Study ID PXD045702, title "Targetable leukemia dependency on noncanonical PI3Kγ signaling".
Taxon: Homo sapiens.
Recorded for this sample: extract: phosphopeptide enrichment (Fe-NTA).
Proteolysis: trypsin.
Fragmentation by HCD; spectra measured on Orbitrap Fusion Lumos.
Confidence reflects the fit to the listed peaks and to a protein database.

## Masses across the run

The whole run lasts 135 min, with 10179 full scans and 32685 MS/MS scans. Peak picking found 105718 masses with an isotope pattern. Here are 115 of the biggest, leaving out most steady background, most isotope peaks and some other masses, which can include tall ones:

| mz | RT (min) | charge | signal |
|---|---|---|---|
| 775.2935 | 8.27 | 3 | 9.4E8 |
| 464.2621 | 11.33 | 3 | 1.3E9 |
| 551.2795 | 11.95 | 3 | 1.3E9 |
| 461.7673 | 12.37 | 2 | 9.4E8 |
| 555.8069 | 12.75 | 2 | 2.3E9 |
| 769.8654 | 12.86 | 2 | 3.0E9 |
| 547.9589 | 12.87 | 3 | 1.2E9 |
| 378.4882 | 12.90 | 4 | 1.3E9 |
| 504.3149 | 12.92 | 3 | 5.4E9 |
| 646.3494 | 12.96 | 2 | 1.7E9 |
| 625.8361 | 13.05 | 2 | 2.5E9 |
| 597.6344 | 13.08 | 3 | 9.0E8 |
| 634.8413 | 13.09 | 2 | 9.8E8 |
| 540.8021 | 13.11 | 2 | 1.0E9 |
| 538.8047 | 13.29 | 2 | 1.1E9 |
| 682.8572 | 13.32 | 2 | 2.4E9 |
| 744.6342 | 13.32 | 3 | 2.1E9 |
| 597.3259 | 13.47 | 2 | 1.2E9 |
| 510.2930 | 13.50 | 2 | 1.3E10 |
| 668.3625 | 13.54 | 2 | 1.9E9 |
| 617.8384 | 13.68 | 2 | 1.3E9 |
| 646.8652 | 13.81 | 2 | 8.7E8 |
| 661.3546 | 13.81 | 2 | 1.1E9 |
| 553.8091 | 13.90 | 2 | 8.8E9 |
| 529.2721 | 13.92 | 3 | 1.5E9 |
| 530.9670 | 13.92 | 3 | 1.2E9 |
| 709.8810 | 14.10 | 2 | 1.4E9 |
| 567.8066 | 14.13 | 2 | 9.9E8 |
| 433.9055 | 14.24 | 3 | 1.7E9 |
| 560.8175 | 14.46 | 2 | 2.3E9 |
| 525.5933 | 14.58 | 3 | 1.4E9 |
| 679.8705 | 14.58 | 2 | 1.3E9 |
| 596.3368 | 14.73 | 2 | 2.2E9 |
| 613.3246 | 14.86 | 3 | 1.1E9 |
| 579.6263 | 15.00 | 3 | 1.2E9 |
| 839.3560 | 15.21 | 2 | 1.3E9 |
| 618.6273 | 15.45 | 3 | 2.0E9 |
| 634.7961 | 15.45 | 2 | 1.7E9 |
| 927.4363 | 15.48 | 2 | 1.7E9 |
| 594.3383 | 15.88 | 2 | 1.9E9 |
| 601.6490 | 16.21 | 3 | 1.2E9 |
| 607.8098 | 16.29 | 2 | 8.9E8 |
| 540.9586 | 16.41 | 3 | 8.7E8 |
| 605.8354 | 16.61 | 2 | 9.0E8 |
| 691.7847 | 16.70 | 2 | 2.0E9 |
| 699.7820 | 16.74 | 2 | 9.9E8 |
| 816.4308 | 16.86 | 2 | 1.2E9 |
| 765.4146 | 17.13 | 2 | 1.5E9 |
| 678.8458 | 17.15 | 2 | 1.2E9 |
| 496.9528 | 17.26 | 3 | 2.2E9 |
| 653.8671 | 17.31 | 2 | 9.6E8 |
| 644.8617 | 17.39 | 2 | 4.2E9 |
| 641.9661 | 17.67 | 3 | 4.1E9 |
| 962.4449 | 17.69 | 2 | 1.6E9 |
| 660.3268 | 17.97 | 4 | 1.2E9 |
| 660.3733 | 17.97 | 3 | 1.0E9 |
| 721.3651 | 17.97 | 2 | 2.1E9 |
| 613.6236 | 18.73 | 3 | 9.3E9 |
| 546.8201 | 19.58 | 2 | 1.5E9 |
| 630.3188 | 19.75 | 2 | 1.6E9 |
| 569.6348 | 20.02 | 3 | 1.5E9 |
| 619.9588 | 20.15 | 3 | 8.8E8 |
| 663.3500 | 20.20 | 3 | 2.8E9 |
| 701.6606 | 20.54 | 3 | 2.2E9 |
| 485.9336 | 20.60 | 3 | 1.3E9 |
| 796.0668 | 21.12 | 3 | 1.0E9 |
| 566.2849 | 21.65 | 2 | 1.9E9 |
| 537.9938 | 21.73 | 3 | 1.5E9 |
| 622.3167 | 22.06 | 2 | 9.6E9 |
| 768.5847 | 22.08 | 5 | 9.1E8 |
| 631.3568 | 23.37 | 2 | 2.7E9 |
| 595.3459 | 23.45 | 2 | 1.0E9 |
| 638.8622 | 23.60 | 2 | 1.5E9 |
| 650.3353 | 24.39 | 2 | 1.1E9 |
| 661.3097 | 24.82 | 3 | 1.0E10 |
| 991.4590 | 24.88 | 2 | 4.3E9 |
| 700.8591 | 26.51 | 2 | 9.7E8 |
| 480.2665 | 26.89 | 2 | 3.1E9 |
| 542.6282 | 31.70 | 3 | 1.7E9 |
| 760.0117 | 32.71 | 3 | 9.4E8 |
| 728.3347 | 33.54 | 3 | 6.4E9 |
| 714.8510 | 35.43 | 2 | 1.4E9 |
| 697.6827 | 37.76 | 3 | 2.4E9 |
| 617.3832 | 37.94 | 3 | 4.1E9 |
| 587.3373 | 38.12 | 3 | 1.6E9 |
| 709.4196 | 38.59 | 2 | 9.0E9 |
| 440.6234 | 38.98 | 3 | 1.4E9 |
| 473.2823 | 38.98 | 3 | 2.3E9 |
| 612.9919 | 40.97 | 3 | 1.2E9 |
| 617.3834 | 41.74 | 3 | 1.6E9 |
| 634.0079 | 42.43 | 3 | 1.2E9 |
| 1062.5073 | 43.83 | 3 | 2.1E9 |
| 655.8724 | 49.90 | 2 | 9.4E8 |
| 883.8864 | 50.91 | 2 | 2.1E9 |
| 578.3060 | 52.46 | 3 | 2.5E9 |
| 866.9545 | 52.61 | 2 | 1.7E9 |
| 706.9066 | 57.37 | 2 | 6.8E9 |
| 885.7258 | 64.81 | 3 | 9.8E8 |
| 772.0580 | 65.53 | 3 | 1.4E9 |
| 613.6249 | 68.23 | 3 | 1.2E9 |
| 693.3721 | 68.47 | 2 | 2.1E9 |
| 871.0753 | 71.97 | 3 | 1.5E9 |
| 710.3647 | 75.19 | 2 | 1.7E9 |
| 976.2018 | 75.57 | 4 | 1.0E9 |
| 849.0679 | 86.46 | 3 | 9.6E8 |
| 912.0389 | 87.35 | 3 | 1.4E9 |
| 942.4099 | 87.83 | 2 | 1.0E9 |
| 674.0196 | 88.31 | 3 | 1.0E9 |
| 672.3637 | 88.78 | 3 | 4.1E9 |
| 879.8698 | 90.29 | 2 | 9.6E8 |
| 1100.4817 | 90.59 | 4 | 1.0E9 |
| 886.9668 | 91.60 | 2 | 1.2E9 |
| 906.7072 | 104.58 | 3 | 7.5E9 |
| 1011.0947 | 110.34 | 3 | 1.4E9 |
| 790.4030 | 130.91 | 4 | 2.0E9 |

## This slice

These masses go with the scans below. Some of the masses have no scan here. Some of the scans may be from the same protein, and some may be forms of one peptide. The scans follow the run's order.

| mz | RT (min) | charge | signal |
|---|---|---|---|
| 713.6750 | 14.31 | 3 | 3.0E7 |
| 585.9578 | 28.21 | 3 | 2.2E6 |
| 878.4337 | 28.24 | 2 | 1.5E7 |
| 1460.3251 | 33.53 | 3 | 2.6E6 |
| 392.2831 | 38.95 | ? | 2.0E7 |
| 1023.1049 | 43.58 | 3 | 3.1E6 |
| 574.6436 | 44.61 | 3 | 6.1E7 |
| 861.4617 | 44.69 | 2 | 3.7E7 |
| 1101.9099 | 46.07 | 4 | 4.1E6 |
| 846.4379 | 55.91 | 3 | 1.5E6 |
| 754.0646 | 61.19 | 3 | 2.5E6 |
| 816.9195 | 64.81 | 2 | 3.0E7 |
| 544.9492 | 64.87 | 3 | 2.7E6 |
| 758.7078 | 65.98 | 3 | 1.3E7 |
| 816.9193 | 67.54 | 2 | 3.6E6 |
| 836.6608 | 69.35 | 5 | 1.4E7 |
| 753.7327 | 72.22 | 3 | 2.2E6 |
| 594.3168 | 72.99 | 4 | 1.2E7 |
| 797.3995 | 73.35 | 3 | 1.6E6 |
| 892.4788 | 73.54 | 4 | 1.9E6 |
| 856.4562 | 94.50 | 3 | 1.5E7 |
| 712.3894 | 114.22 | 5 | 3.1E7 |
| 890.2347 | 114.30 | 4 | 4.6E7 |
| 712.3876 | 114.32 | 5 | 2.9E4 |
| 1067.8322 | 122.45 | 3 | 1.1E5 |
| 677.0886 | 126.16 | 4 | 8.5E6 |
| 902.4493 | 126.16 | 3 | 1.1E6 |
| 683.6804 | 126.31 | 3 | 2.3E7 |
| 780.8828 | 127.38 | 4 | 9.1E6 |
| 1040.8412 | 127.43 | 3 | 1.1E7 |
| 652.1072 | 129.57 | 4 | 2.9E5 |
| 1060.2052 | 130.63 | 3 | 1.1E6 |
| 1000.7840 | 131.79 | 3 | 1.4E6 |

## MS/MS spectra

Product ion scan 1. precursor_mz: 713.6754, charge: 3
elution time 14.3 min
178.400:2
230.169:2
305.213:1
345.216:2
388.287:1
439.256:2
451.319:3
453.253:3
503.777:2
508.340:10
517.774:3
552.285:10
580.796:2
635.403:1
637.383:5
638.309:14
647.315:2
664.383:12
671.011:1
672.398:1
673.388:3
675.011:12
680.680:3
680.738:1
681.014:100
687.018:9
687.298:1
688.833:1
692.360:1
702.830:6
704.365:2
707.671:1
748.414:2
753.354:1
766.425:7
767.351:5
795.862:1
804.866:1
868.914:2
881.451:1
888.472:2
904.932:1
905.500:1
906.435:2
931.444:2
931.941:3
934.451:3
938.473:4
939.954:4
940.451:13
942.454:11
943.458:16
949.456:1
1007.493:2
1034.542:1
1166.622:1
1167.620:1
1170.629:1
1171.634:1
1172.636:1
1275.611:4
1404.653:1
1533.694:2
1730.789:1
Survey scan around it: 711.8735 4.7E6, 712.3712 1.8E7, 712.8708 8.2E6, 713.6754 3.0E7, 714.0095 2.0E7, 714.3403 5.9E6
Peak assignments:
m/z 305.213: cleaved tag
m/z 345.216: b3 2+
m/z 451.319: y1
m/z 453.253: b5 2+
m/z 508.340: y2
m/z 517.774: b6 2+
m/z 552.285: b7-H3PO4 2+
m/z 580.796: b8-H3PO4 2+
m/z 637.383: y3
m/z 638.309: b9-H3PO4 2+
m/z 672.398: b3-NH3
m/z 681.014: parent-H3PO4 3+
m/z 687.298: b9 2+
m/z 702.830: b10-H3PO4 2+
m/z 707.671: parent-H2O 3+
m/z 748.414: y4-H2O
m/z 766.425: y4
m/z 767.351: b11-H3PO4 2+
m/z 795.862: b12-H3PO4 2+
m/z 881.451: y5
m/z 888.472: b5-NH3
m/z 905.500: b5
m/z 938.473: y6
m/z 1007.493: y7-H3PO4
m/z 1034.542: b6
m/z 1275.611: b9-H3PO4
m/z 1404.653: b10-H3PO4
m/z 1533.694: b11-H3PO4
Match: (+304.21)-RVESEES(+79.97)GDEEGK(+304.21), very strong, 99%

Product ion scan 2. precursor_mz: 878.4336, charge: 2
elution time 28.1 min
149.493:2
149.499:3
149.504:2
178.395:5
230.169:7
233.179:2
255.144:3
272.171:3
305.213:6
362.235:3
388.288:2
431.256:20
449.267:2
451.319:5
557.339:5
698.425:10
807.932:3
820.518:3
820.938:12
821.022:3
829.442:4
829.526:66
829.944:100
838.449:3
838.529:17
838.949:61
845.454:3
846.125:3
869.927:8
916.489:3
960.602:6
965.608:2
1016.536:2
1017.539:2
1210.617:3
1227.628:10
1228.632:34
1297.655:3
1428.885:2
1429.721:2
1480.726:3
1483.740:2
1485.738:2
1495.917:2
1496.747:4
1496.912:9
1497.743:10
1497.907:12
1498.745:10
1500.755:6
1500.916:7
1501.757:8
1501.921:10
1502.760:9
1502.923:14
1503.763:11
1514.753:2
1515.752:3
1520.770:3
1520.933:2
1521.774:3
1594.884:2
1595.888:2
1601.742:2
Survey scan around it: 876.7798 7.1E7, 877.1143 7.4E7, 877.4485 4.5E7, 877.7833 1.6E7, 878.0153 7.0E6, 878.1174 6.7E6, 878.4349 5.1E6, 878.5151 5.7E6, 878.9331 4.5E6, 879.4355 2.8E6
Peak assignments:
m/z 255.144: y2-NH3
m/z 272.171: y2
m/z 305.213: cleaved tag
m/z 362.235: b1
m/z 431.256: b2-H3PO4
m/z 557.339: y5
m/z 829.442: parent-H3PO4 2+
m/z 1016.536: y10
m/z 1017.539: y10 13C
m/z 1227.628: y12
Match: (+304.21)-GS(+79.97)PNTASAEATLPR, strong, 90%

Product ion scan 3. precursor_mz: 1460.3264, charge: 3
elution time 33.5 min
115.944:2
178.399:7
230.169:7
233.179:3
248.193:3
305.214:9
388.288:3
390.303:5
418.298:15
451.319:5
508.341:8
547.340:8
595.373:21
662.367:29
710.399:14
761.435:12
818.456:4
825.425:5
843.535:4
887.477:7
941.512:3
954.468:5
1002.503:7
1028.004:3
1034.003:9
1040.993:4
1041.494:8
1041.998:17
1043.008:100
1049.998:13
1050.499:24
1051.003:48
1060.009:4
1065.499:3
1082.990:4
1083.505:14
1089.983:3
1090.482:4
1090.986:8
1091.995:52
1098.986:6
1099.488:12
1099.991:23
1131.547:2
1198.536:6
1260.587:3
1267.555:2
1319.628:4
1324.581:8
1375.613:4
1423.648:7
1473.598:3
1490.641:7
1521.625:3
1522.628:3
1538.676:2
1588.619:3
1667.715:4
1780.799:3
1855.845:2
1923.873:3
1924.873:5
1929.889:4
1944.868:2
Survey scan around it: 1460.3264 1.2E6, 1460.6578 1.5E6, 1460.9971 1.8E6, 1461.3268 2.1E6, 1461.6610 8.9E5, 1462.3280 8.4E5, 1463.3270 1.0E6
Peak assignments: none
Match: no peptide assigned

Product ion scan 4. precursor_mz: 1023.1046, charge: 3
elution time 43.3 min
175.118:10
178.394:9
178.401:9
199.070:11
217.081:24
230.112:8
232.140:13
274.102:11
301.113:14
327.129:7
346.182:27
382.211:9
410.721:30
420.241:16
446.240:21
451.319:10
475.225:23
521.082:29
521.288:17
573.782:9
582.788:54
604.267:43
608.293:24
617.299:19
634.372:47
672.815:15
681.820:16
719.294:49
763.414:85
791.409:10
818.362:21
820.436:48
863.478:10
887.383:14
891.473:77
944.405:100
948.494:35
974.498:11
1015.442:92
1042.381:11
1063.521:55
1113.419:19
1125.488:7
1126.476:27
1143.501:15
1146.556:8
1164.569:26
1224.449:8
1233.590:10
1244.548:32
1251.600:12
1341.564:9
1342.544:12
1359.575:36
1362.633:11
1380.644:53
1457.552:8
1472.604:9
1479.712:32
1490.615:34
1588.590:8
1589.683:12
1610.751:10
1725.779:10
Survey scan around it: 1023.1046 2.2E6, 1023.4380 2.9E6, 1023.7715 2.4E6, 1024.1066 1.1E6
Peak assignments:
m/z 175.118: y1
m/z 199.070: internal-DT-H2O
m/z 217.081: internal-DT
m/z 230.112: internal-TQ
m/z 232.140: y2
m/z 274.102: internal-GDT
m/z 301.113: internal-ENG
m/z 346.182: y3
m/z 420.241: b1
m/z 475.225: y4
m/z 521.288: b2
m/z 604.267: y5
m/z 634.372: b3
m/z 719.294: y6
m/z 763.414: b4
m/z 818.362: y7
m/z 820.436: b5
m/z 863.478: a6
m/z 887.383: y8-H3PO4
m/z 891.473: b6
m/z 944.405: y9-H3PO4
m/z 948.494: b7
m/z 1015.442: y10-H3PO4
m/z 1042.381: y9
m/z 1063.521: b8
m/z 1113.419: y10
m/z 1143.501: y11-H3PO4
m/z 1146.556: b9-H2O
m/z 1164.569: b9
m/z 1224.449: y11-NH3
m/z 1233.590: b10-H2O
m/z 1244.548: y12-H3PO4
m/z 1251.600: b10
m/z 1359.575: y13-H3PO4
m/z 1362.633: b11-H2O
m/z 1380.644: b11
m/z 1457.552: y13
m/z 1479.712: b12
m/z 1490.615: y14-H3PO4
m/z 1588.590: y14
m/z 1589.683: y15-H3PO4
m/z 1610.751: b13
m/z 1725.779: b14
Match: (+304.21)-DTLEGAGDTSEVMDTQAGS(+79.97)VDEENGR, very strong, 99%

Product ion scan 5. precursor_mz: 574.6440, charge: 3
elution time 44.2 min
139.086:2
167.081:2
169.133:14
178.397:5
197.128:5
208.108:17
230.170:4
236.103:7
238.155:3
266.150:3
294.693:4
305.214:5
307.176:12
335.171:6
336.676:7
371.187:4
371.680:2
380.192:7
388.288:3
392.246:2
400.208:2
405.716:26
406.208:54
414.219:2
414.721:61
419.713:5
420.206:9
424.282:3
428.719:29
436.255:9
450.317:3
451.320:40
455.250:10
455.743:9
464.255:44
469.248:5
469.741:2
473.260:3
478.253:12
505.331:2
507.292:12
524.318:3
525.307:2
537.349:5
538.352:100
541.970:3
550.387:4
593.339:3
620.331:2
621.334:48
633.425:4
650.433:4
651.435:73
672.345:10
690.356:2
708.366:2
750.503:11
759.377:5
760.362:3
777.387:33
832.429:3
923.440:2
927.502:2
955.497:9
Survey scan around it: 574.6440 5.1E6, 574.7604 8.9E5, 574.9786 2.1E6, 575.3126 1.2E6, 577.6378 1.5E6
Peak assignments:
m/z 169.133: internal-PV-CO
m/z 197.128: internal-PV
m/z 305.214: cleaved tag
m/z 424.282: y5 2+
m/z 436.255: b1
m/z 451.320: y1
m/z 507.292: b2
m/z 538.352: y2
m/z 593.339: a3
m/z 621.334: b3
m/z 633.425: y3-H2O
m/z 651.435: y3
m/z 690.356: b4-H2O
m/z 708.366: b4
m/z 750.503: y4
m/z 777.387: b5-H3PO4
Match: (+304.21)-MANSS(+79.97)PVLSK(+304.21), very strong, 98%

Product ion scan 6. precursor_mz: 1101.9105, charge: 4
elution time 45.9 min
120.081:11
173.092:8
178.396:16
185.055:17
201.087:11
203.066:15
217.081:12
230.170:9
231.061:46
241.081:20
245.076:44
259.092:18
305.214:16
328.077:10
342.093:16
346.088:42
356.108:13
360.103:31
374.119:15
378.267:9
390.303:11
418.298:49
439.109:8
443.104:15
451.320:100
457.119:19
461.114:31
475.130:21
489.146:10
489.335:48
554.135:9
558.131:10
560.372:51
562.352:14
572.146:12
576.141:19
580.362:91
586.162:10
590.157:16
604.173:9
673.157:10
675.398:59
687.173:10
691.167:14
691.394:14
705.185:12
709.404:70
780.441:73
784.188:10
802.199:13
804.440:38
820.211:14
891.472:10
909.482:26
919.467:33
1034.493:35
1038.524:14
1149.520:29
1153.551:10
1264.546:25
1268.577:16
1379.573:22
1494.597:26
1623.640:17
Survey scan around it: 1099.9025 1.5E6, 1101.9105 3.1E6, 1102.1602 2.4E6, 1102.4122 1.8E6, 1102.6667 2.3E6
Peak assignments: none
Match: no reliable match

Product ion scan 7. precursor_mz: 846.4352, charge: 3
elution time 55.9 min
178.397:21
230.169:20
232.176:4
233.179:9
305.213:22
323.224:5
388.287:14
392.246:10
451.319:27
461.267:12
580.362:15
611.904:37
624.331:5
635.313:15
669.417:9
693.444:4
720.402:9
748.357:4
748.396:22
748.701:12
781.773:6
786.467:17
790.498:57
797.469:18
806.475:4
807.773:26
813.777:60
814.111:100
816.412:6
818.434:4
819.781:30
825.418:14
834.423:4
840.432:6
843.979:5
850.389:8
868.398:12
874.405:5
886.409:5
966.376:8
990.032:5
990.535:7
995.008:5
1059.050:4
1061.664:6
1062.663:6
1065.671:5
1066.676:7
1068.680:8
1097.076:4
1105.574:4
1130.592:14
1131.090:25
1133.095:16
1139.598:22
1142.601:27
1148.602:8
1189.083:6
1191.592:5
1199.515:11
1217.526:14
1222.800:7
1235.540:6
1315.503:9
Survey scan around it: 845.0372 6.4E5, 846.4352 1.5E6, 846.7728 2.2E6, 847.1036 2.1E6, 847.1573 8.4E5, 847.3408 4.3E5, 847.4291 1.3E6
Peak assignments:
m/z 305.213: cleaved tag
m/z 392.246: b1
m/z 451.319: y1
m/z 461.267: b2-H3PO4
m/z 580.362: y2
m/z 611.904: y5 2+
m/z 624.331: b3-H3PO4
m/z 669.417: y6 2+
m/z 693.444: y3
m/z 786.467: y8 2+
m/z 790.498: y4
m/z 813.777: parent-H3PO4 3+
m/z 814.111: parent-H3PO4 3+ 13C
m/z 825.418: b9-H3PO4 2+
m/z 840.432: parent-H2O 3+
m/z 843.979: y9 2+
m/z 868.398: b5-H3PO4
m/z 874.405: b9 2+
m/z 966.376: b5
m/z 990.032: y11 2+
m/z 990.535: y11 2+ 13C
m/z 995.008: b12-H3PO4 2+
m/z 1217.526: b8-H3PO4
m/z 1222.800: y5
m/z 1315.503: b8
Match: (+304.21)-SS(+79.97)YEDYADK(+304.21)PLEK(+304.21), very strong, 98%

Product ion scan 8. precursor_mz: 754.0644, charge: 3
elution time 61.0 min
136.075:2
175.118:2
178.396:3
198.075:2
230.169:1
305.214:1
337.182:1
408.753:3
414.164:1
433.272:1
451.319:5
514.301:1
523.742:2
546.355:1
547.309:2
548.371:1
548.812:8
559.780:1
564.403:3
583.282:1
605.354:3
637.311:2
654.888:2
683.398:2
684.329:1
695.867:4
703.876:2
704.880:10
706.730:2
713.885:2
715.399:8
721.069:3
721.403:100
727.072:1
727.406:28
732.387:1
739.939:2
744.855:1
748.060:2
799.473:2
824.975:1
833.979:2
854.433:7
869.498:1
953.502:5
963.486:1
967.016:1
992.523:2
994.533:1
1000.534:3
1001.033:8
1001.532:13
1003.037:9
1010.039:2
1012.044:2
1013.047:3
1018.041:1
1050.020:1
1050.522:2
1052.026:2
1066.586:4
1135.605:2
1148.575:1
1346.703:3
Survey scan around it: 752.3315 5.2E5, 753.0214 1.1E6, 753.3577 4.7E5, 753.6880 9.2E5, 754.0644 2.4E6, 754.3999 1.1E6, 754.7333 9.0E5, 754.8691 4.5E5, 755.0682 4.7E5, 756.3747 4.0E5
Peak assignments: none
Match: not identified

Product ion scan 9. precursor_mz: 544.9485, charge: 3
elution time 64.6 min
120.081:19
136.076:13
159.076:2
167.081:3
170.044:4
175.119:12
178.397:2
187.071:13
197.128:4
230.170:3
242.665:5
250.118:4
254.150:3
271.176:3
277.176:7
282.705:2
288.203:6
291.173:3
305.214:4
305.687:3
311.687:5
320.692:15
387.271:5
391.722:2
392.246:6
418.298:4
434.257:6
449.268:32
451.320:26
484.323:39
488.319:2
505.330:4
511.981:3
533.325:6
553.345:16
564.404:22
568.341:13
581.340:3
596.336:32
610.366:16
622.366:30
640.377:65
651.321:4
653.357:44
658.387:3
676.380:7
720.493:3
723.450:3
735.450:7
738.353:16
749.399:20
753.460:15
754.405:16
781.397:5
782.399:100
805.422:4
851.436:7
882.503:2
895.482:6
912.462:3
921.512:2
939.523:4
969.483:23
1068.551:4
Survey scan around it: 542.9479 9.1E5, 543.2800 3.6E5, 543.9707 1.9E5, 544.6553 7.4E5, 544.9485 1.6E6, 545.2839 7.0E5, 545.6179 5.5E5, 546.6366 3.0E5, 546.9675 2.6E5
Peak assignments:
m/z 120.081: imm F
m/z 159.076: internal-GE-CO
m/z 175.119: y1
m/z 187.071: internal-GE
m/z 197.128: internal-PV
m/z 242.665: y4 2+
m/z 271.176: y2-NH3
m/z 277.176: y5-H3PO4 2+
m/z 288.203: y2
m/z 305.214: cleaved tag
m/z 320.692: y6-H3PO4 2+
m/z 387.271: y3
m/z 392.246: b1
m/z 449.268: b2
m/z 484.323: y4
m/z 553.345: y5-H3PO4
m/z 568.341: a3
m/z 596.336: b3
m/z 640.377: y6-H3PO4
m/z 651.321: y5
m/z 653.357: b4
m/z 738.353: y6
m/z 753.460: y7-H3PO4
m/z 754.405: a5
m/z 782.399: b5
m/z 851.436: y7
m/z 882.503: y8-H3PO4
m/z 895.482: b6
m/z 939.523: y9-H3PO4
Match: (+304.21)-SGFGEISS(+79.97)PVIR, very strong, 99%

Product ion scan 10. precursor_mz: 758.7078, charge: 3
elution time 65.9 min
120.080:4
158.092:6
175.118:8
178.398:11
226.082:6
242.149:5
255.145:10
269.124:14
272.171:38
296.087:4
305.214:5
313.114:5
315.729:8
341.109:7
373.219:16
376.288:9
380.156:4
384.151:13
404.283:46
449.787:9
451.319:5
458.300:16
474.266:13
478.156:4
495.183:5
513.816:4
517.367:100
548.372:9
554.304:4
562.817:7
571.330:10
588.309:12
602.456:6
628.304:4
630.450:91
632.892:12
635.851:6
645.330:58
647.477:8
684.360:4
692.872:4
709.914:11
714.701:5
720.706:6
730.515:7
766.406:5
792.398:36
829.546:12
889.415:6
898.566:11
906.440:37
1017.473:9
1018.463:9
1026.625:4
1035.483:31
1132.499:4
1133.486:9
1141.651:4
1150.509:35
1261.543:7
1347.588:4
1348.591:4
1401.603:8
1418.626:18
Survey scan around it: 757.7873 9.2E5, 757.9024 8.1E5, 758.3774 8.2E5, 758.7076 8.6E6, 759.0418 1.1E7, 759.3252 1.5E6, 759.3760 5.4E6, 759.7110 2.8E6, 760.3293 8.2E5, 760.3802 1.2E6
Peak assignments:
m/z 120.080: imm F
m/z 158.092: y1-NH3
m/z 175.118: y1
m/z 242.149: internal-LQ
m/z 255.145: y2-NH3
m/z 272.171: y2
m/z 305.214: cleaved tag
m/z 373.219: y3
m/z 376.288: a1
m/z 404.283: b1
m/z 474.266: y4
m/z 517.367: b2
m/z 588.309: y5
m/z 602.456: a3
m/z 628.304: y6-NH3
m/z 630.450: b3
m/z 645.330: y6
m/z 792.398: y7
m/z 829.546: b5
m/z 889.415: y8-NH3
m/z 898.566: b6-H3PO4
m/z 906.440: y8
m/z 1017.473: y9-H2O
m/z 1018.463: y9-NH3
m/z 1026.625: b7-H3PO4
m/z 1035.483: y9
m/z 1132.499: y10-H2O
m/z 1133.486: y10-NH3
m/z 1141.651: b8-H3PO4
m/z 1150.509: y10
m/z 1261.543: y11-NH3
m/z 1347.588: y12-H3PO4
m/z 1348.591: y12-H3PO4 13C
m/z 1418.626: y13-H3PO4
Match: (+304.21)-VLLQAS(+79.97)QDENFGNTTPR, very strong, 99%

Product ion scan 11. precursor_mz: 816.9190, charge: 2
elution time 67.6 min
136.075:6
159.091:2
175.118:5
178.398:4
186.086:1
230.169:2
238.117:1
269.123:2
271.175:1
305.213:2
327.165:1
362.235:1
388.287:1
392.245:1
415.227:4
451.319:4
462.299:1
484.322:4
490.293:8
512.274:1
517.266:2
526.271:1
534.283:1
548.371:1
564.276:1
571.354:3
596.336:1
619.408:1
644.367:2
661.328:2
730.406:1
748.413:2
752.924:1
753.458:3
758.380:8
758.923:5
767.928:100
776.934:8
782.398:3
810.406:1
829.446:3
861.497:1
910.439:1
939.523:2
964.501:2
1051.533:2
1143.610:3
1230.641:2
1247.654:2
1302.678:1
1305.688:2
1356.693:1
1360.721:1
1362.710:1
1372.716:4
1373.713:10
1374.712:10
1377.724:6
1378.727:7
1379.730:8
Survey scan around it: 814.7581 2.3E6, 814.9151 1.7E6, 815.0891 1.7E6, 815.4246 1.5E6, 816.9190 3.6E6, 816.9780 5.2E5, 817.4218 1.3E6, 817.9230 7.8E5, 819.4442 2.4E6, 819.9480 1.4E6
Same neutral mass as scan 9, at another charge, but 3 min later. A modification may sit on another residue here, which would move the fragments between the two sites. Shared peaks include that scan's b1, b3, b5, y1 and y4.
Peak assignments:
m/z 175.118: y1
m/z 271.175: y2-NH3
m/z 305.213: cleaved tag
m/z 392.245: b1
m/z 484.322: y4
m/z 571.354: y5
m/z 596.336: b3
m/z 753.458: y7-H3PO4
m/z 767.928: parent-H3PO4 2+
m/z 782.398: b5
m/z 939.523: y9-H3PO4
m/z 964.501: b7-H3PO4
m/z 1051.533: b8-H3PO4
m/z 1143.610: y11-H3PO4
m/z 1247.654: b10-H3PO4
Match: (+304.21)-SGFGEIS(+79.97)SPVIR, strong, 95%; else (+304.21)-SGFGEISS(+79.97)PVIR, very weak, 5%
Same sequence; the site is what is uncertain.

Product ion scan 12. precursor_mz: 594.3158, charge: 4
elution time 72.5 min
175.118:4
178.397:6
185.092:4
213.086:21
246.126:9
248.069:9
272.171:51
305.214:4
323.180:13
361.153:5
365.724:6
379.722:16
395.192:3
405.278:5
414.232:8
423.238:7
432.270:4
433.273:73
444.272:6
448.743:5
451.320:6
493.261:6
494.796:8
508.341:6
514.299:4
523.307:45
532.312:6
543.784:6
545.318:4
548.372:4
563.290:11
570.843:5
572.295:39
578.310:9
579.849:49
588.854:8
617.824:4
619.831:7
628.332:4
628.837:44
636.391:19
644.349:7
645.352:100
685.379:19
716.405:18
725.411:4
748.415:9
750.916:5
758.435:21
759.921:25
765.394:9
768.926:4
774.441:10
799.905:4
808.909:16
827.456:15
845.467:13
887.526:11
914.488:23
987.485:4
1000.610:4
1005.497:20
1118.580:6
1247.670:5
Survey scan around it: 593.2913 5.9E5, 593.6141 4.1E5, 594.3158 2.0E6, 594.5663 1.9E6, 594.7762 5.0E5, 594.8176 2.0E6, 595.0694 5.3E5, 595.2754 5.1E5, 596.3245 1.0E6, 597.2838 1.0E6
Peak assignments:
m/z 175.118: y1
m/z 185.092: internal-PD-CO
m/z 213.086: internal-PD
m/z 248.069: internal-SC(+57.02)
m/z 272.171: y2
m/z 305.214: cleaved tag
m/z 361.153: internal-ISC(+57.02)
m/z 405.278: a1
m/z 433.273: b1
m/z 444.272: y6-H3PO4 2+
m/z 493.261: y6 2+
m/z 494.796: y7-H3PO4 2+
m/z 523.307: y8-H3PO4 2+
m/z 543.784: y7 2+
m/z 563.290: y8-H2O 2+
m/z 572.295: y8 2+
m/z 579.849: y9-H3PO4 2+
m/z 619.831: y9-H2O 2+
m/z 628.837: y9 2+
m/z 636.391: y10-H3PO4 2+
m/z 645.352: b3
m/z 685.379: y10 2+
m/z 716.405: y11-H3PO4 2+
m/z 758.435: b4
m/z 759.921: y12-H3PO4 2+
m/z 765.394: y11 2+
m/z 799.905: y12-H2O 2+
m/z 808.909: y12 2+
m/z 827.456: b5-H2O
m/z 845.467: b5
m/z 987.485: b6-H2O
m/z 1005.497: b6
m/z 1118.580: b7
Match: (+304.21)-QPDISC(+57.02)ILGTGGK(+304.21)S(+79.97)PR, very strong, 99%

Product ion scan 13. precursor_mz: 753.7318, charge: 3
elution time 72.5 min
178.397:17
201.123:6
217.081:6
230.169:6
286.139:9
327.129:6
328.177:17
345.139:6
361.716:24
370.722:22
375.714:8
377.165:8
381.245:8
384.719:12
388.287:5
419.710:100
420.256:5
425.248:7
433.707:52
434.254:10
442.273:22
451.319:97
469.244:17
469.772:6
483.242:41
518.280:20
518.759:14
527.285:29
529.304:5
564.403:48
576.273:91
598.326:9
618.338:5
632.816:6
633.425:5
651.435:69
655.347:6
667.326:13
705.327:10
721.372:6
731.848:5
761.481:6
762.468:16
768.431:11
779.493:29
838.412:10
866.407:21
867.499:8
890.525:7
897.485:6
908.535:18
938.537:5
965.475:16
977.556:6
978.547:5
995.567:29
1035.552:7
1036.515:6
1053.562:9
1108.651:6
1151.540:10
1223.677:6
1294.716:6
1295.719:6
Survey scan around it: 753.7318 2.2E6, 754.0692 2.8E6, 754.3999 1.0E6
Peak assignments:
m/z 201.123: internal-LS
m/z 217.081: internal-SE
m/z 286.139: internal-VAD
m/z 327.129: internal-SEQ-H2O
m/z 328.177: b4-H3PO4 2+
m/z 345.139: internal-SEQ
m/z 377.165: b4 2+
m/z 381.245: y4-H2O 2+
m/z 384.719: b5-H3PO4 2+
m/z 433.707: b5 2+
m/z 434.254: b6-H3PO4 2+
m/z 442.273: b1
m/z 451.319: y1
m/z 469.772: b7-H3PO4 2+
m/z 483.242: b6 2+
m/z 518.759: b7 2+
m/z 527.285: b8-H3PO4 2+
m/z 529.304: b2
m/z 564.403: y2
m/z 576.273: b8 2+
m/z 598.326: b3-H3PO4
m/z 632.816: b9 2+
m/z 633.425: y3-H2O
m/z 651.435: y3
m/z 655.347: b4-H3PO4
m/z 667.326: b10-H2O 2+
m/z 731.848: b11-H2O 2+
m/z 761.481: y4-H2O
m/z 762.468: y4-NH3
m/z 768.431: b5-H3PO4
m/z 779.493: y4
m/z 838.412: a5
m/z 866.407: b5
m/z 867.499: b6-H3PO4
m/z 890.525: y5-H2O
m/z 908.535: y5
m/z 938.537: b7-H3PO4
m/z 965.475: b6
m/z 977.556: y6-H2O
m/z 978.547: y6-NH3
m/z 995.567: y6
m/z 1036.515: b7
m/z 1053.562: b8-H3PO4
m/z 1108.651: y7
m/z 1151.540: b8
m/z 1223.677: y8
m/z 1294.716: y9
m/z 1295.719: y9 13C
Match: (+304.21)-HSS(+79.97)GIVADLSEQSLK(+304.21), strong, 95%

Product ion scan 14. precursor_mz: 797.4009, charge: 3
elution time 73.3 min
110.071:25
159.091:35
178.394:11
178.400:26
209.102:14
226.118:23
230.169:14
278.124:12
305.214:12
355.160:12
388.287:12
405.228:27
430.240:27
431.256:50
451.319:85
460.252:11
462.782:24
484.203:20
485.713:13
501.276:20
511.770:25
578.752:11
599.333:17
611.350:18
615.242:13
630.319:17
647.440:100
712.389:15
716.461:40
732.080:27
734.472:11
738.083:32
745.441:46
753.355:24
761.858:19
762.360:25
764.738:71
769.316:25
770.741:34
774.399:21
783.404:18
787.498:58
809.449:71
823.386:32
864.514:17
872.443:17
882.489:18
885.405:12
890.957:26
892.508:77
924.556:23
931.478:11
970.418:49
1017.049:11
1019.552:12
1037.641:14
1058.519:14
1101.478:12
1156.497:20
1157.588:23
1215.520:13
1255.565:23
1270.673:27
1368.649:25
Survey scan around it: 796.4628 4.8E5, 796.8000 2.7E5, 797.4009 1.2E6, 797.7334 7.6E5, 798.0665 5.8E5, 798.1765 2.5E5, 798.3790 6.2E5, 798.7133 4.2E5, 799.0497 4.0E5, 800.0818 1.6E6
Peak assignments:
m/z 110.071: imm H
m/z 159.091: imm W
m/z 209.102: internal-HA
m/z 305.214: cleaved tag
m/z 431.256: b2-H3PO4
m/z 451.319: y1
m/z 462.782: y6-H3PO4 2+
m/z 511.770: y6 2+
m/z 647.440: y3
m/z 716.461: y4-H3PO4
m/z 753.355: b10 2+
m/z 764.738: parent-H3PO4 3+
m/z 787.498: y5-H3PO4
m/z 823.386: b12-H3PO4 2+
m/z 872.443: b6-H3PO4
m/z 882.489: y13-H3PO4 2+
m/z 924.556: y6-H3PO4
m/z 931.478: y13 2+
m/z 970.418: b6
m/z 1037.641: y7-H3PO4
m/z 1058.519: b7-H3PO4
m/z 1156.497: b7
m/z 1157.588: b8-H3PO4
m/z 1255.565: b8
m/z 1270.673: b9-H3PO4
m/z 1368.649: b9
Match: (+304.21)-GS(+79.97)PSQEWVIHAS(+79.97)PVK(+304.21), very strong, 99%

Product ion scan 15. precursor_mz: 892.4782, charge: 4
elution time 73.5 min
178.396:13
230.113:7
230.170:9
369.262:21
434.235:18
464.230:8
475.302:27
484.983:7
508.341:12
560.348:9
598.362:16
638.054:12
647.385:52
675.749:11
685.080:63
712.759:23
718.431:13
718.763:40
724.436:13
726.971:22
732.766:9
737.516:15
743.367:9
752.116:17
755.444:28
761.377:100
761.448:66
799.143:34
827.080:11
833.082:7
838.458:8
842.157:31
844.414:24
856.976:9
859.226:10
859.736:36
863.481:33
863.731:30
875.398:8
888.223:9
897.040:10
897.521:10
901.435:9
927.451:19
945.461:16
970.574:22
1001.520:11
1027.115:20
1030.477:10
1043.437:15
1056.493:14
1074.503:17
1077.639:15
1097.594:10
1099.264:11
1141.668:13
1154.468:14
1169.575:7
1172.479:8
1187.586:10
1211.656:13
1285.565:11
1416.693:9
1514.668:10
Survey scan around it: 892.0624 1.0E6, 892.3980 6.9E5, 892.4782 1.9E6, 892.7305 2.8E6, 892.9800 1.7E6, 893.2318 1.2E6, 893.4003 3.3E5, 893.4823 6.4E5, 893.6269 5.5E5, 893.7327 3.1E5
Peak assignments:
m/z 230.113: internal-TQ
m/z 369.262: b1 2+
m/z 434.235: y4
m/z 475.302: b3 2+
m/z 484.983: b5 3+
m/z 560.348: b7 3+
m/z 598.362: b8 3+
m/z 647.385: b9 3+
m/z 685.080: b10 3+
m/z 718.763: b11 3+
m/z 726.971: b5 2+
m/z 737.516: b1
m/z 743.367: y7-H2O
m/z 761.377: y7
m/z 761.448: b12 3+
m/z 799.143: b13 3+
m/z 842.157: b14 3+
m/z 844.414: y8-H3PO4
m/z 888.223: parent-NH3 4+
m/z 897.040: b8 2+
m/z 945.461: y9-H3PO4
m/z 970.574: b9 2+
m/z 1027.115: b10 2+
m/z 1043.437: y9
m/z 1074.503: y10-H3PO4
m/z 1077.639: b11 2+
m/z 1141.668: b12 2+
m/z 1154.468: y10-H2O
m/z 1172.479: y10
m/z 1187.586: y11-H3PO4
m/z 1285.565: y11
m/z 1416.693: y13-H3PO4
m/z 1514.668: y13
Match: (+304.21)-K(+304.21)PDAK(+304.21)PENFITQIETT(+79.97)PTETASR, very strong, 98%

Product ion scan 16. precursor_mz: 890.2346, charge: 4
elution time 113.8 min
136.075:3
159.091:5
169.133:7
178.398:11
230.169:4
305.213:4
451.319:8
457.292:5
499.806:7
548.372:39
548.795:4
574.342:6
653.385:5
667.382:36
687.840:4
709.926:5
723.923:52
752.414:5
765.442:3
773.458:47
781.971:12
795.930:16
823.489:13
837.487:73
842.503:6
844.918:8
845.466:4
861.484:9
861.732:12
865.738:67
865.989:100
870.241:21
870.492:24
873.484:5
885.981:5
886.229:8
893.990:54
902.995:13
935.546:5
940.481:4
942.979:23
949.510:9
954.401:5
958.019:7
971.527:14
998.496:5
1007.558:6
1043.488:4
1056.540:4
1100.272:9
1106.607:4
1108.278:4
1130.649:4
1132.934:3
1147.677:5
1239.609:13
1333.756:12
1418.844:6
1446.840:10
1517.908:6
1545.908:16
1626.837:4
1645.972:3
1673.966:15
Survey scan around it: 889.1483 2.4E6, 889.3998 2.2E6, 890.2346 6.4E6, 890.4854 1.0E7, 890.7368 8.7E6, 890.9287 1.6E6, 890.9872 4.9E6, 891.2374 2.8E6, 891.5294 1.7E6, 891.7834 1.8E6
Peak assignments:
m/z 136.075: imm Y
m/z 159.091: imm W
m/z 305.213: cleaved tag
m/z 451.319: y1
m/z 457.292: b5 2+
m/z 499.806: y7-H3PO4 2+
m/z 548.372: y2
m/z 548.795: y7 2+
m/z 574.342: b7 2+
m/z 667.382: b8 2+
m/z 687.840: y9 2+
m/z 723.923: b9 2+
m/z 752.414: y12-H3PO4 2+
m/z 773.458: b10 2+
m/z 795.930: y13-H3PO4 2+
m/z 837.487: b11 2+
m/z 842.503: y6-H3PO4
m/z 844.918: y13 2+
m/z 845.466: y14-H3PO4 2+
m/z 865.738: parent-H3PO4 4+
m/z 865.989: parent-H3PO4 4+ 13C
m/z 873.484: b20 3+
m/z 885.981: parent-NH3 4+
m/z 886.229: parent-NH3 4+ 13C
m/z 893.990: y15-H3PO4 2+
m/z 935.546: b13 2+
m/z 940.481: y6
m/z 942.979: y15 2+
m/z 958.019: y16-H3PO4 2+
m/z 998.496: y16-NH3 2+
m/z 1056.540: y17 2+
m/z 1130.649: b7-NH3
m/z 1147.677: b7
m/z 1333.756: b8
m/z 1418.844: a9
m/z 1446.840: b9
m/z 1517.908: a10
m/z 1545.908: b10
m/z 1645.972: a11
m/z 1673.966: b11
Match: (+304.21)-LIRPEYAWIVQPVSGAVYDRPGAS(+79.97)PK(+304.21), very strong, 99%

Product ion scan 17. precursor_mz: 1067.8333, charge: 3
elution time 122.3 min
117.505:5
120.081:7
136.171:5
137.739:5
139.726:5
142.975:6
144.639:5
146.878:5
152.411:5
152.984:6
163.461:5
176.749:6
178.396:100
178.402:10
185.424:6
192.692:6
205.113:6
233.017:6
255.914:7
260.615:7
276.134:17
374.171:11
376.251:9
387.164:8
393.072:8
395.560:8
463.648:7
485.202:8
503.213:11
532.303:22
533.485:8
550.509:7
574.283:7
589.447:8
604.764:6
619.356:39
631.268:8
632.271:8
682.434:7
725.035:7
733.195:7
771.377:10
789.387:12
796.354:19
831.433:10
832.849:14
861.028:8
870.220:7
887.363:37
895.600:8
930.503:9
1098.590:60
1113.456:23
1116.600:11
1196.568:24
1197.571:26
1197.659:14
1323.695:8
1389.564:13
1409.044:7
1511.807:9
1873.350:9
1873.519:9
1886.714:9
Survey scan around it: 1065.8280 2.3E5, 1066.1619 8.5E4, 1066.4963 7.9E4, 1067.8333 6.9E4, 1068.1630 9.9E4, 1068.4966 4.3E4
Peak assignments:
m/z 120.081: imm F
m/z 374.171: internal-PEF
m/z 376.251: b1
m/z 503.213: internal-PEFE
m/z 532.303: b3-H3PO4
m/z 619.356: y5
m/z 631.268: internal-PEFEQ
m/z 632.271: internal-PEFEQ 13C
m/z 789.387: b5-H3PO4
m/z 831.433: y7-H3PO4
m/z 887.363: b5
m/z 930.503: y8-H3PO4
m/z 1098.590: y10-H3PO4
m/z 1113.456: b7
m/z 1196.568: y10
m/z 1197.571: y10 13C
m/z 1197.659: y11-H3PO4
m/z 1389.564: b9
Match: (+304.21)-ASS(+79.97)PC(+57.02)PEFEQFQIVPAVET(+79.97)PYLAR picked at isotope +1, moderate, 75%; else (+304.21)-AS(+79.97)SPC(+57.02)PEFEQFQIVPAVET(+79.97)PYLAR picked at isotope +1, very weak, 10%
Same sequence; the site is what is uncertain.

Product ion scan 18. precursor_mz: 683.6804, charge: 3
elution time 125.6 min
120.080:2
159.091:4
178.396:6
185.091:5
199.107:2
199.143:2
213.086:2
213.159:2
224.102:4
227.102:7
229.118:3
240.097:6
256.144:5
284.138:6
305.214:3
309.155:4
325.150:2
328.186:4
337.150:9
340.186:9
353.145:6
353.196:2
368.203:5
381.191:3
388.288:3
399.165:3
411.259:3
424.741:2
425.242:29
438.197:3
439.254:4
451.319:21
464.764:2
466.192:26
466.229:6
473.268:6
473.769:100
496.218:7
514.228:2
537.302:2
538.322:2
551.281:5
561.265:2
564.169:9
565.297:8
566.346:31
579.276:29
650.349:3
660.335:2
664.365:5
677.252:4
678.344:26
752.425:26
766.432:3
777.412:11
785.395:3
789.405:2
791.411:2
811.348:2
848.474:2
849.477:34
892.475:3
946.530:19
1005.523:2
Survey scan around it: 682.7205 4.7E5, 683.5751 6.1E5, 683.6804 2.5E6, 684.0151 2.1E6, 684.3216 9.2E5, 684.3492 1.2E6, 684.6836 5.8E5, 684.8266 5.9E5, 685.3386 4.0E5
Peak assignments:
m/z 159.091: imm W
m/z 185.091: internal-DP-CO
m/z 199.107: internal-PE-CO
m/z 199.143: internal-VV
m/z 213.086: internal-DP
m/z 213.159: internal-LV
m/z 227.102: internal-PE
m/z 229.118: internal-LD
m/z 240.097: b3-H3PO4
m/z 256.144: internal-PW-CO
m/z 284.138: internal-PW
m/z 305.214: cleaved tag
m/z 328.186: internal-VLD
m/z 337.150: b4-H3PO4
m/z 340.186: internal-PEL
m/z 368.203: y3-NH3 2+
m/z 381.191: internal-PPW
m/z 399.165: internal-PWD
m/z 425.242: y4 2+
m/z 439.254: internal-PELV
m/z 451.319: y1
m/z 464.764: y5-H2O 2+
m/z 466.192: b5-H3PO4
m/z 473.769: y5 2+
m/z 496.218: internal-DPPW
m/z 538.322: internal-PELVV
m/z 564.169: b5
m/z 566.346: y2
m/z 579.276: b6-H3PO4
m/z 677.252: b6
m/z 678.344: b7-H3PO4
m/z 752.425: y3
m/z 777.412: b8-H3PO4
m/z 849.477: y4
m/z 946.530: y5
m/z 1005.523: b10-H3PO4
Match: (+42.01)-AGS(+79.97)PELVVLDPPWDK(+304.21), very strong, 99%

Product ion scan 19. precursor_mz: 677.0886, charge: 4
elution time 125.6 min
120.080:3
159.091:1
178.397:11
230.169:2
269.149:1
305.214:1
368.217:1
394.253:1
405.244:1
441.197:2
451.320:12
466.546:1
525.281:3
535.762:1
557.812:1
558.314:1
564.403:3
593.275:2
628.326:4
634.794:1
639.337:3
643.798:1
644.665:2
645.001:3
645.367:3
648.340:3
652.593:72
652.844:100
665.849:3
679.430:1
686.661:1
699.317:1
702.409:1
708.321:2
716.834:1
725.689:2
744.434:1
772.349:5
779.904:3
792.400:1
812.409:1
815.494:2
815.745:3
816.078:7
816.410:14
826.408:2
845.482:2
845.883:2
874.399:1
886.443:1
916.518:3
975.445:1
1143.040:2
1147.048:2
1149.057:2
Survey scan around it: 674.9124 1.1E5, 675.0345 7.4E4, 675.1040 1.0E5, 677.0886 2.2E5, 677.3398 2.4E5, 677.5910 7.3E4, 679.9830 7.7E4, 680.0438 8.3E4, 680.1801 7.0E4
Peak assignments:
m/z 120.080: imm F
m/z 305.214: cleaved tag
m/z 535.762: b8 2+
m/z 593.275: b9 2+
m/z 634.794: b10-H2O 2+
m/z 643.798: b10 2+
m/z 645.367: y6
m/z 699.317: b11-H2O 2+
m/z 708.321: b11 2+
m/z 744.434: y7
m/z 772.349: b12 2+
m/z 845.482: y8
m/z 845.883: b13 2+
m/z 916.518: y9
Match: (+304.21)-DGHADAAQDTEQFVATVLQAASR, strong, 90%

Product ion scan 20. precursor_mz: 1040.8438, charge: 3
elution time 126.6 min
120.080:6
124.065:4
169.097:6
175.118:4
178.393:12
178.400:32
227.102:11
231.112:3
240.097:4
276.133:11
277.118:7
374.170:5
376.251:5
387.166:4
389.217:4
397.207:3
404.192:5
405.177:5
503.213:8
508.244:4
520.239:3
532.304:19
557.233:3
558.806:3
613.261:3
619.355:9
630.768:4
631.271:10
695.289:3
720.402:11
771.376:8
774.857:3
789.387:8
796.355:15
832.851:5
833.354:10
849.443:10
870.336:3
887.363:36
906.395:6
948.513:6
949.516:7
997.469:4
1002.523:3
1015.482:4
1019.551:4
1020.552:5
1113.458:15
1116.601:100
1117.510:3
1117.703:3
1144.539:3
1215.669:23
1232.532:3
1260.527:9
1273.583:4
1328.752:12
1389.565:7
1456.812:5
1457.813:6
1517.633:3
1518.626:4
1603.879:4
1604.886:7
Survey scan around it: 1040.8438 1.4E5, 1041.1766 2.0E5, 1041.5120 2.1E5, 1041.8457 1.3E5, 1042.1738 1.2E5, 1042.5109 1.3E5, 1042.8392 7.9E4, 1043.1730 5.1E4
Peak assignments:
m/z 120.080: imm F
m/z 169.097: internal-PA
m/z 175.118: y1
m/z 227.102: internal-PE
m/z 276.133: internal-QF
m/z 277.118: internal-EF
m/z 374.170: internal-PEF
m/z 376.251: b1
m/z 387.166: internal-FEQ-H2O
m/z 389.217: internal-FQI
m/z 397.207: internal-PAVE
m/z 404.192: internal-QFQ
m/z 405.177: internal-FEQ
m/z 503.213: internal-PEFE
m/z 532.304: b3-H3PO4
m/z 558.806: y10 2+
m/z 619.355: y5
m/z 631.271: internal-PEFEQ
m/z 720.402: y6
m/z 789.387: b5-H3PO4
m/z 849.443: y7
m/z 887.363: b5
m/z 948.513: y8
m/z 949.516: y8 13C
m/z 1002.523: y9-NH3
m/z 1015.482: b7-H3PO4
m/z 1019.551: y9
m/z 1020.552: y9 13C
m/z 1113.458: b7
m/z 1116.601: y10
m/z 1215.669: y11
m/z 1232.532: a8
m/z 1260.527: b8
m/z 1328.752: y12
m/z 1389.565: b9
m/z 1456.812: y13
m/z 1457.813: y13 13C
m/z 1517.633: b10
m/z 1518.626: b10 13C
m/z 1603.879: y14
m/z 1604.886: y14 13C
Match: (+304.21)-ASS(+79.97)PC(+57.02)PEFEQFQIVPAVETPYLAR, strong, 85%; else (+304.21)-AS(+79.97)SPC(+57.02)PEFEQFQIVPAVETPYLAR, very weak, 15%
Same sequence; the site is what is uncertain.

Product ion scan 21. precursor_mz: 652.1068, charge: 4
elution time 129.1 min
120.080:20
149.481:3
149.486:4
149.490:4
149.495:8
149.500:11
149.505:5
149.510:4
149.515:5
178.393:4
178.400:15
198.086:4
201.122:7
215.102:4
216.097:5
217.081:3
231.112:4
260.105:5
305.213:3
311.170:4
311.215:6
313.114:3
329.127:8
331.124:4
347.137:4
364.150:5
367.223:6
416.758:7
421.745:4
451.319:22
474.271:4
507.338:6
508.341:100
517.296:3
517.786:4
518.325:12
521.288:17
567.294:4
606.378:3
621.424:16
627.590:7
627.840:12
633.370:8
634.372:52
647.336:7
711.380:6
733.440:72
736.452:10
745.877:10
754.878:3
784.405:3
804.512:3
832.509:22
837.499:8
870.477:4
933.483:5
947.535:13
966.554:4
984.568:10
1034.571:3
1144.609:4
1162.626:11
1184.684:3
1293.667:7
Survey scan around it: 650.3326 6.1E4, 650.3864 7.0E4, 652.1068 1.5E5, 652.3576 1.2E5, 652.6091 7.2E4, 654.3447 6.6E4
Peak assignments:
m/z 120.080: imm F
m/z 198.086: internal-SQ-H2O
m/z 201.122: internal-SI
m/z 215.102: internal-VD
m/z 216.097: internal-SQ
m/z 217.081: internal-TD
m/z 260.105: internal-QM
m/z 305.213: cleaved tag
m/z 311.215: y3 2+
m/z 313.114: internal-DSQ-H2O
m/z 329.127: internal-SQM-H2O
m/z 331.124: internal-DSQ
m/z 347.137: internal-SQM
m/z 364.150: internal-FTD
m/z 451.319: y1
m/z 508.341: y2
m/z 521.288: b2
m/z 606.378: a3
m/z 621.424: y3
m/z 634.372: b3
m/z 733.440: b4
m/z 736.452: y4
m/z 804.512: a5
m/z 832.509: b5
m/z 837.499: y5
m/z 947.535: b6
m/z 966.554: y6-H2O
m/z 984.568: y6
m/z 1034.571: b7
m/z 1144.609: b8-H2O
m/z 1162.626: b8
m/z 1184.684: y8
m/z 1293.667: b9
Match: (+304.21)-SELVVDSQMQSIFTDIGK(+304.21), very strong, 99%

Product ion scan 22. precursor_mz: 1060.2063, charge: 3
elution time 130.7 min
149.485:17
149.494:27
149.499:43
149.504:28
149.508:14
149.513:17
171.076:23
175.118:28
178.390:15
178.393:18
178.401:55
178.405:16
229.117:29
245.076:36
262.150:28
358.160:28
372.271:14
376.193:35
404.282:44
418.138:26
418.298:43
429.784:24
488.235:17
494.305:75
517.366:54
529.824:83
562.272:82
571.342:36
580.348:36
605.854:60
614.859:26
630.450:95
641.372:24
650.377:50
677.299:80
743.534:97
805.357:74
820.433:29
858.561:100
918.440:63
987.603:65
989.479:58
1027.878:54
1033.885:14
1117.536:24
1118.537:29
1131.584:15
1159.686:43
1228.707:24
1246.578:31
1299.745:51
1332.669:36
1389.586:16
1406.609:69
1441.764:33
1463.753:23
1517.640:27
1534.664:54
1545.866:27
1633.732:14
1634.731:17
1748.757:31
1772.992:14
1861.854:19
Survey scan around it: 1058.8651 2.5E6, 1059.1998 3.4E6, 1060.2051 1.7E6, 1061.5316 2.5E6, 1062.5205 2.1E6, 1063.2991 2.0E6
Peak assignments:
m/z 175.118: y1
m/z 229.117: internal-LD
m/z 245.076: internal-DE
m/z 262.150: y2
m/z 358.160: internal-LDE
m/z 376.193: y3
m/z 404.282: b1
m/z 418.138: internal-QC(+57.02)E
m/z 517.366: b2
m/z 562.272: y4
m/z 630.450: b3
m/z 677.299: y5
m/z 743.534: b4
m/z 805.357: y6
m/z 858.561: b5
m/z 918.440: y7
m/z 987.603: b6
m/z 989.479: y8
m/z 1117.536: y9
m/z 1118.537: y9 13C
m/z 1159.686: b8
m/z 1228.707: b9-H2O
m/z 1246.578: y10
m/z 1299.745: b10-H2O
m/z 1389.586: y11-NH3
m/z 1406.609: y11
m/z 1517.640: y12-NH3
m/z 1534.664: y12
m/z 1545.866: b12
m/z 1633.732: y13
m/z 1634.731: y13 13C
m/z 1748.757: y14
m/z 1772.992: b14
m/z 1861.854: y15
Match: (+304.21)-VLILDEATSALDVQC(+57.02)EQALQDWNSR, very strong, 99%

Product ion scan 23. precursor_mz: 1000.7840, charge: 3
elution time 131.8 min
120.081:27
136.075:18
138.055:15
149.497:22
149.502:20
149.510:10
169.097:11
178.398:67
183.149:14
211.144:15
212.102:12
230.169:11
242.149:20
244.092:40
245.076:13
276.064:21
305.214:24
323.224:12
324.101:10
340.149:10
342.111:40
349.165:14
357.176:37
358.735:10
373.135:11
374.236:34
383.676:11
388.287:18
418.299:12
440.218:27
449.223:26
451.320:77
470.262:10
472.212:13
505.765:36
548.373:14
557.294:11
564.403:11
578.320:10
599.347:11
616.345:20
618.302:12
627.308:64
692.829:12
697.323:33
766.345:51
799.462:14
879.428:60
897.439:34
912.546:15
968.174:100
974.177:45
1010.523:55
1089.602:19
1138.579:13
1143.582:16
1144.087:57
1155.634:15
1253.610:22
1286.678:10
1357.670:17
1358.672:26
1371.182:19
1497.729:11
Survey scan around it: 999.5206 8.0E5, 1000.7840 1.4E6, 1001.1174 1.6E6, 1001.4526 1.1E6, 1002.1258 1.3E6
Peak assignments:
m/z 120.081: imm F
m/z 136.075: imm Y
m/z 305.214: cleaved tag
m/z 324.101: y2-H2O
m/z 342.111: y2
m/z 357.176: internal-LQD
m/z 373.135: internal-GDEA
m/z 470.262: internal-LLQD
m/z 472.212: b1
m/z 599.347: b3-H3PO4
m/z 697.323: b3
m/z 766.345: b4-H2O
m/z 799.462: b5-H3PO4
m/z 879.428: b5-H2O
m/z 897.439: b5
m/z 912.546: b6-H3PO4
m/z 1010.523: b6
m/z 1138.579: b7
m/z 1155.634: b8-H3PO4
m/z 1253.610: b8
m/z 1286.678: b9-H3PO4
m/z 1497.729: b10
Match: (+304.21)-S(+79.97)PQSLLQDMLATGGFLQGDEADC(+57.02)Y, strong, 90%

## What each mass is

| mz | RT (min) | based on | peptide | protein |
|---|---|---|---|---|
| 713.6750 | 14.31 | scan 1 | (+304.21)-RVESEES(+79.97)GDEEGK(+304.21) | PPP1R7 |
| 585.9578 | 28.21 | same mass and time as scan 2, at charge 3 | (+304.21)-GS(+79.97)PNTASAEATLPR | BRAT1 |
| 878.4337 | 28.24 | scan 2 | (+304.21)-GS(+79.97)PNTASAEATLPR | BRAT1 |
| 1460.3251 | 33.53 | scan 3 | no label | - |
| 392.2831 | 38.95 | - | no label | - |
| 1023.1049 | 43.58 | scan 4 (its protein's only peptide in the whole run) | (+304.21)-DTLEGAGDTSEVMDTQAGS(+79.97)VDEENGR | ASH2L (rests on one peptide) |
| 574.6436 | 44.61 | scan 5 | (+304.21)-MANSS(+79.97)PVLSK(+304.21) | CWC25 |
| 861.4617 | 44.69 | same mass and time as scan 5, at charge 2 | (+304.21)-MANSS(+79.97)PVLSK(+304.21) | CWC25 |
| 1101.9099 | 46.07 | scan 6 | no label | - |
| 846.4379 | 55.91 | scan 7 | (+304.21)-SS(+79.97)YEDYADK(+304.21)PLEK(+304.21) | BRD9 |
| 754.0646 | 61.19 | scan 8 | no label | - |
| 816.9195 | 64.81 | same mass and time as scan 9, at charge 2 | (+304.21)-SGFGEISS(+79.97)PVIR | NUP107 |
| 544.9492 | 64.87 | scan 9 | (+304.21)-SGFGEISS(+79.97)PVIR | NUP107 |
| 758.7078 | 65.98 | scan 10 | (+304.21)-VLLQAS(+79.97)QDENFGNTTPR | NUP107 |
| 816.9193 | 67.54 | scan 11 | (+304.21)-SGFGEIS(+79.97)SPVIR (site uncertain) | NUP107 |
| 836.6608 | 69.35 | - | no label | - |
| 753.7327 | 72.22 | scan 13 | (+304.21)-HSS(+79.97)GIVADLSEQSLK(+304.21) | PPP1R7 |
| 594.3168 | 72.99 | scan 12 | (+304.21)-QPDISC(+57.02)ILGTGGK(+304.21)S(+79.97)PR | NUP107 |
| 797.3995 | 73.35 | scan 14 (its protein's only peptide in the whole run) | (+304.21)-GS(+79.97)PSQEWVIHAS(+79.97)PVK(+304.21) | KIF24 (rests on one peptide) |
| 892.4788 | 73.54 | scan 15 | (+304.21)-K(+304.21)PDAK(+304.21)PENFITQIETT(+79.97)PTETASR | NSL1 |
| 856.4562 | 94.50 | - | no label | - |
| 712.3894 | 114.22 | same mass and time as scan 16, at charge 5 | (+304.21)-LIRPEYAWIVQPVSGAVYDRPGAS(+79.97)PK(+304.21) | NUP160 |
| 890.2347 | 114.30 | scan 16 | (+304.21)-LIRPEYAWIVQPVSGAVYDRPGAS(+79.97)PK(+304.21) | NUP160 |
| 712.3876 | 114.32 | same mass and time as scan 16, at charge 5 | (+304.21)-LIRPEYAWIVQPVSGAVYDRPGAS(+79.97)PK(+304.21) | NUP160 |
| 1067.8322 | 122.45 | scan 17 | (+304.21)-ASS(+79.97)PC(+57.02)PEFEQFQIVPAVET(+79.97)PYLAR picked at isotope +1 (site uncertain) | KIF1B |
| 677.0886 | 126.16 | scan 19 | (+304.21)-DGHADAAQDTEQFVATVLQAASR | BRAT1 |
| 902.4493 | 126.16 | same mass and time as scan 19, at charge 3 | (+304.21)-DGHADAAQDTEQFVATVLQAASR | BRAT1 |
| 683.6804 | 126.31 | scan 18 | (+42.01)-AGS(+79.97)PELVVLDPPWDK(+304.21) | NSL1 |
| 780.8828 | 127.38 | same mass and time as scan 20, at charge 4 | (+304.21)-ASS(+79.97)PC(+57.02)PEFEQFQIVPAVETPYLAR (site uncertain) | KIF1B |
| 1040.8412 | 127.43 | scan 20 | (+304.21)-ASS(+79.97)PC(+57.02)PEFEQFQIVPAVETPYLAR (site uncertain) | KIF1B |
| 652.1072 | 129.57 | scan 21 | (+304.21)-SELVVDSQMQSIFTDIGK(+304.21) | NUP160 |
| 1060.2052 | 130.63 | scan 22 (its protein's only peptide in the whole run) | (+304.21)-VLILDEATSALDVQC(+57.02)EQALQDWNSR | TAP2 (rests on one peptide) |
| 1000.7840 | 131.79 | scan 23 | (+304.21)-S(+79.97)PQSLLQDMLATGGFLQGDEADC(+57.02)Y | BRAT1 |

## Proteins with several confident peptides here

- Scans 1 and 13: 2 peptides of Protein phosphatase 1 regulatory subunit 7 (PPP1R7, Q15435). These scans cover residues 21-33 and 35-49 of its 360 residues.
- Scans 2, 19 and 23: 3 peptides of Integrator complex assembly factor BRAT1 (BRAT1, Q6PJG6). These scans cover residues 622-644, 741-754 and 798-821 of its 821 residues.
- Scans 9, 10, 11 and 12: 3 peptides of Nuclear pore complex protein Nup107 (NUP107, P57740). These scans cover residues 4-15, 32-48 and 73-88 of its 925 residues.
- Scans 15 and 18: 2 peptides of Kinetochore-associated protein NSL1 homolog (NSL1, Q96IY1). These scans cover residues 2-16 and 227-249 of its 281 residues.
- Scans 16 and 21: 2 peptides of Nuclear pore complex protein Nup160 (NUP160, Q12769). These scans cover residues 175-192 and 1134-1159 of its 1436 residues.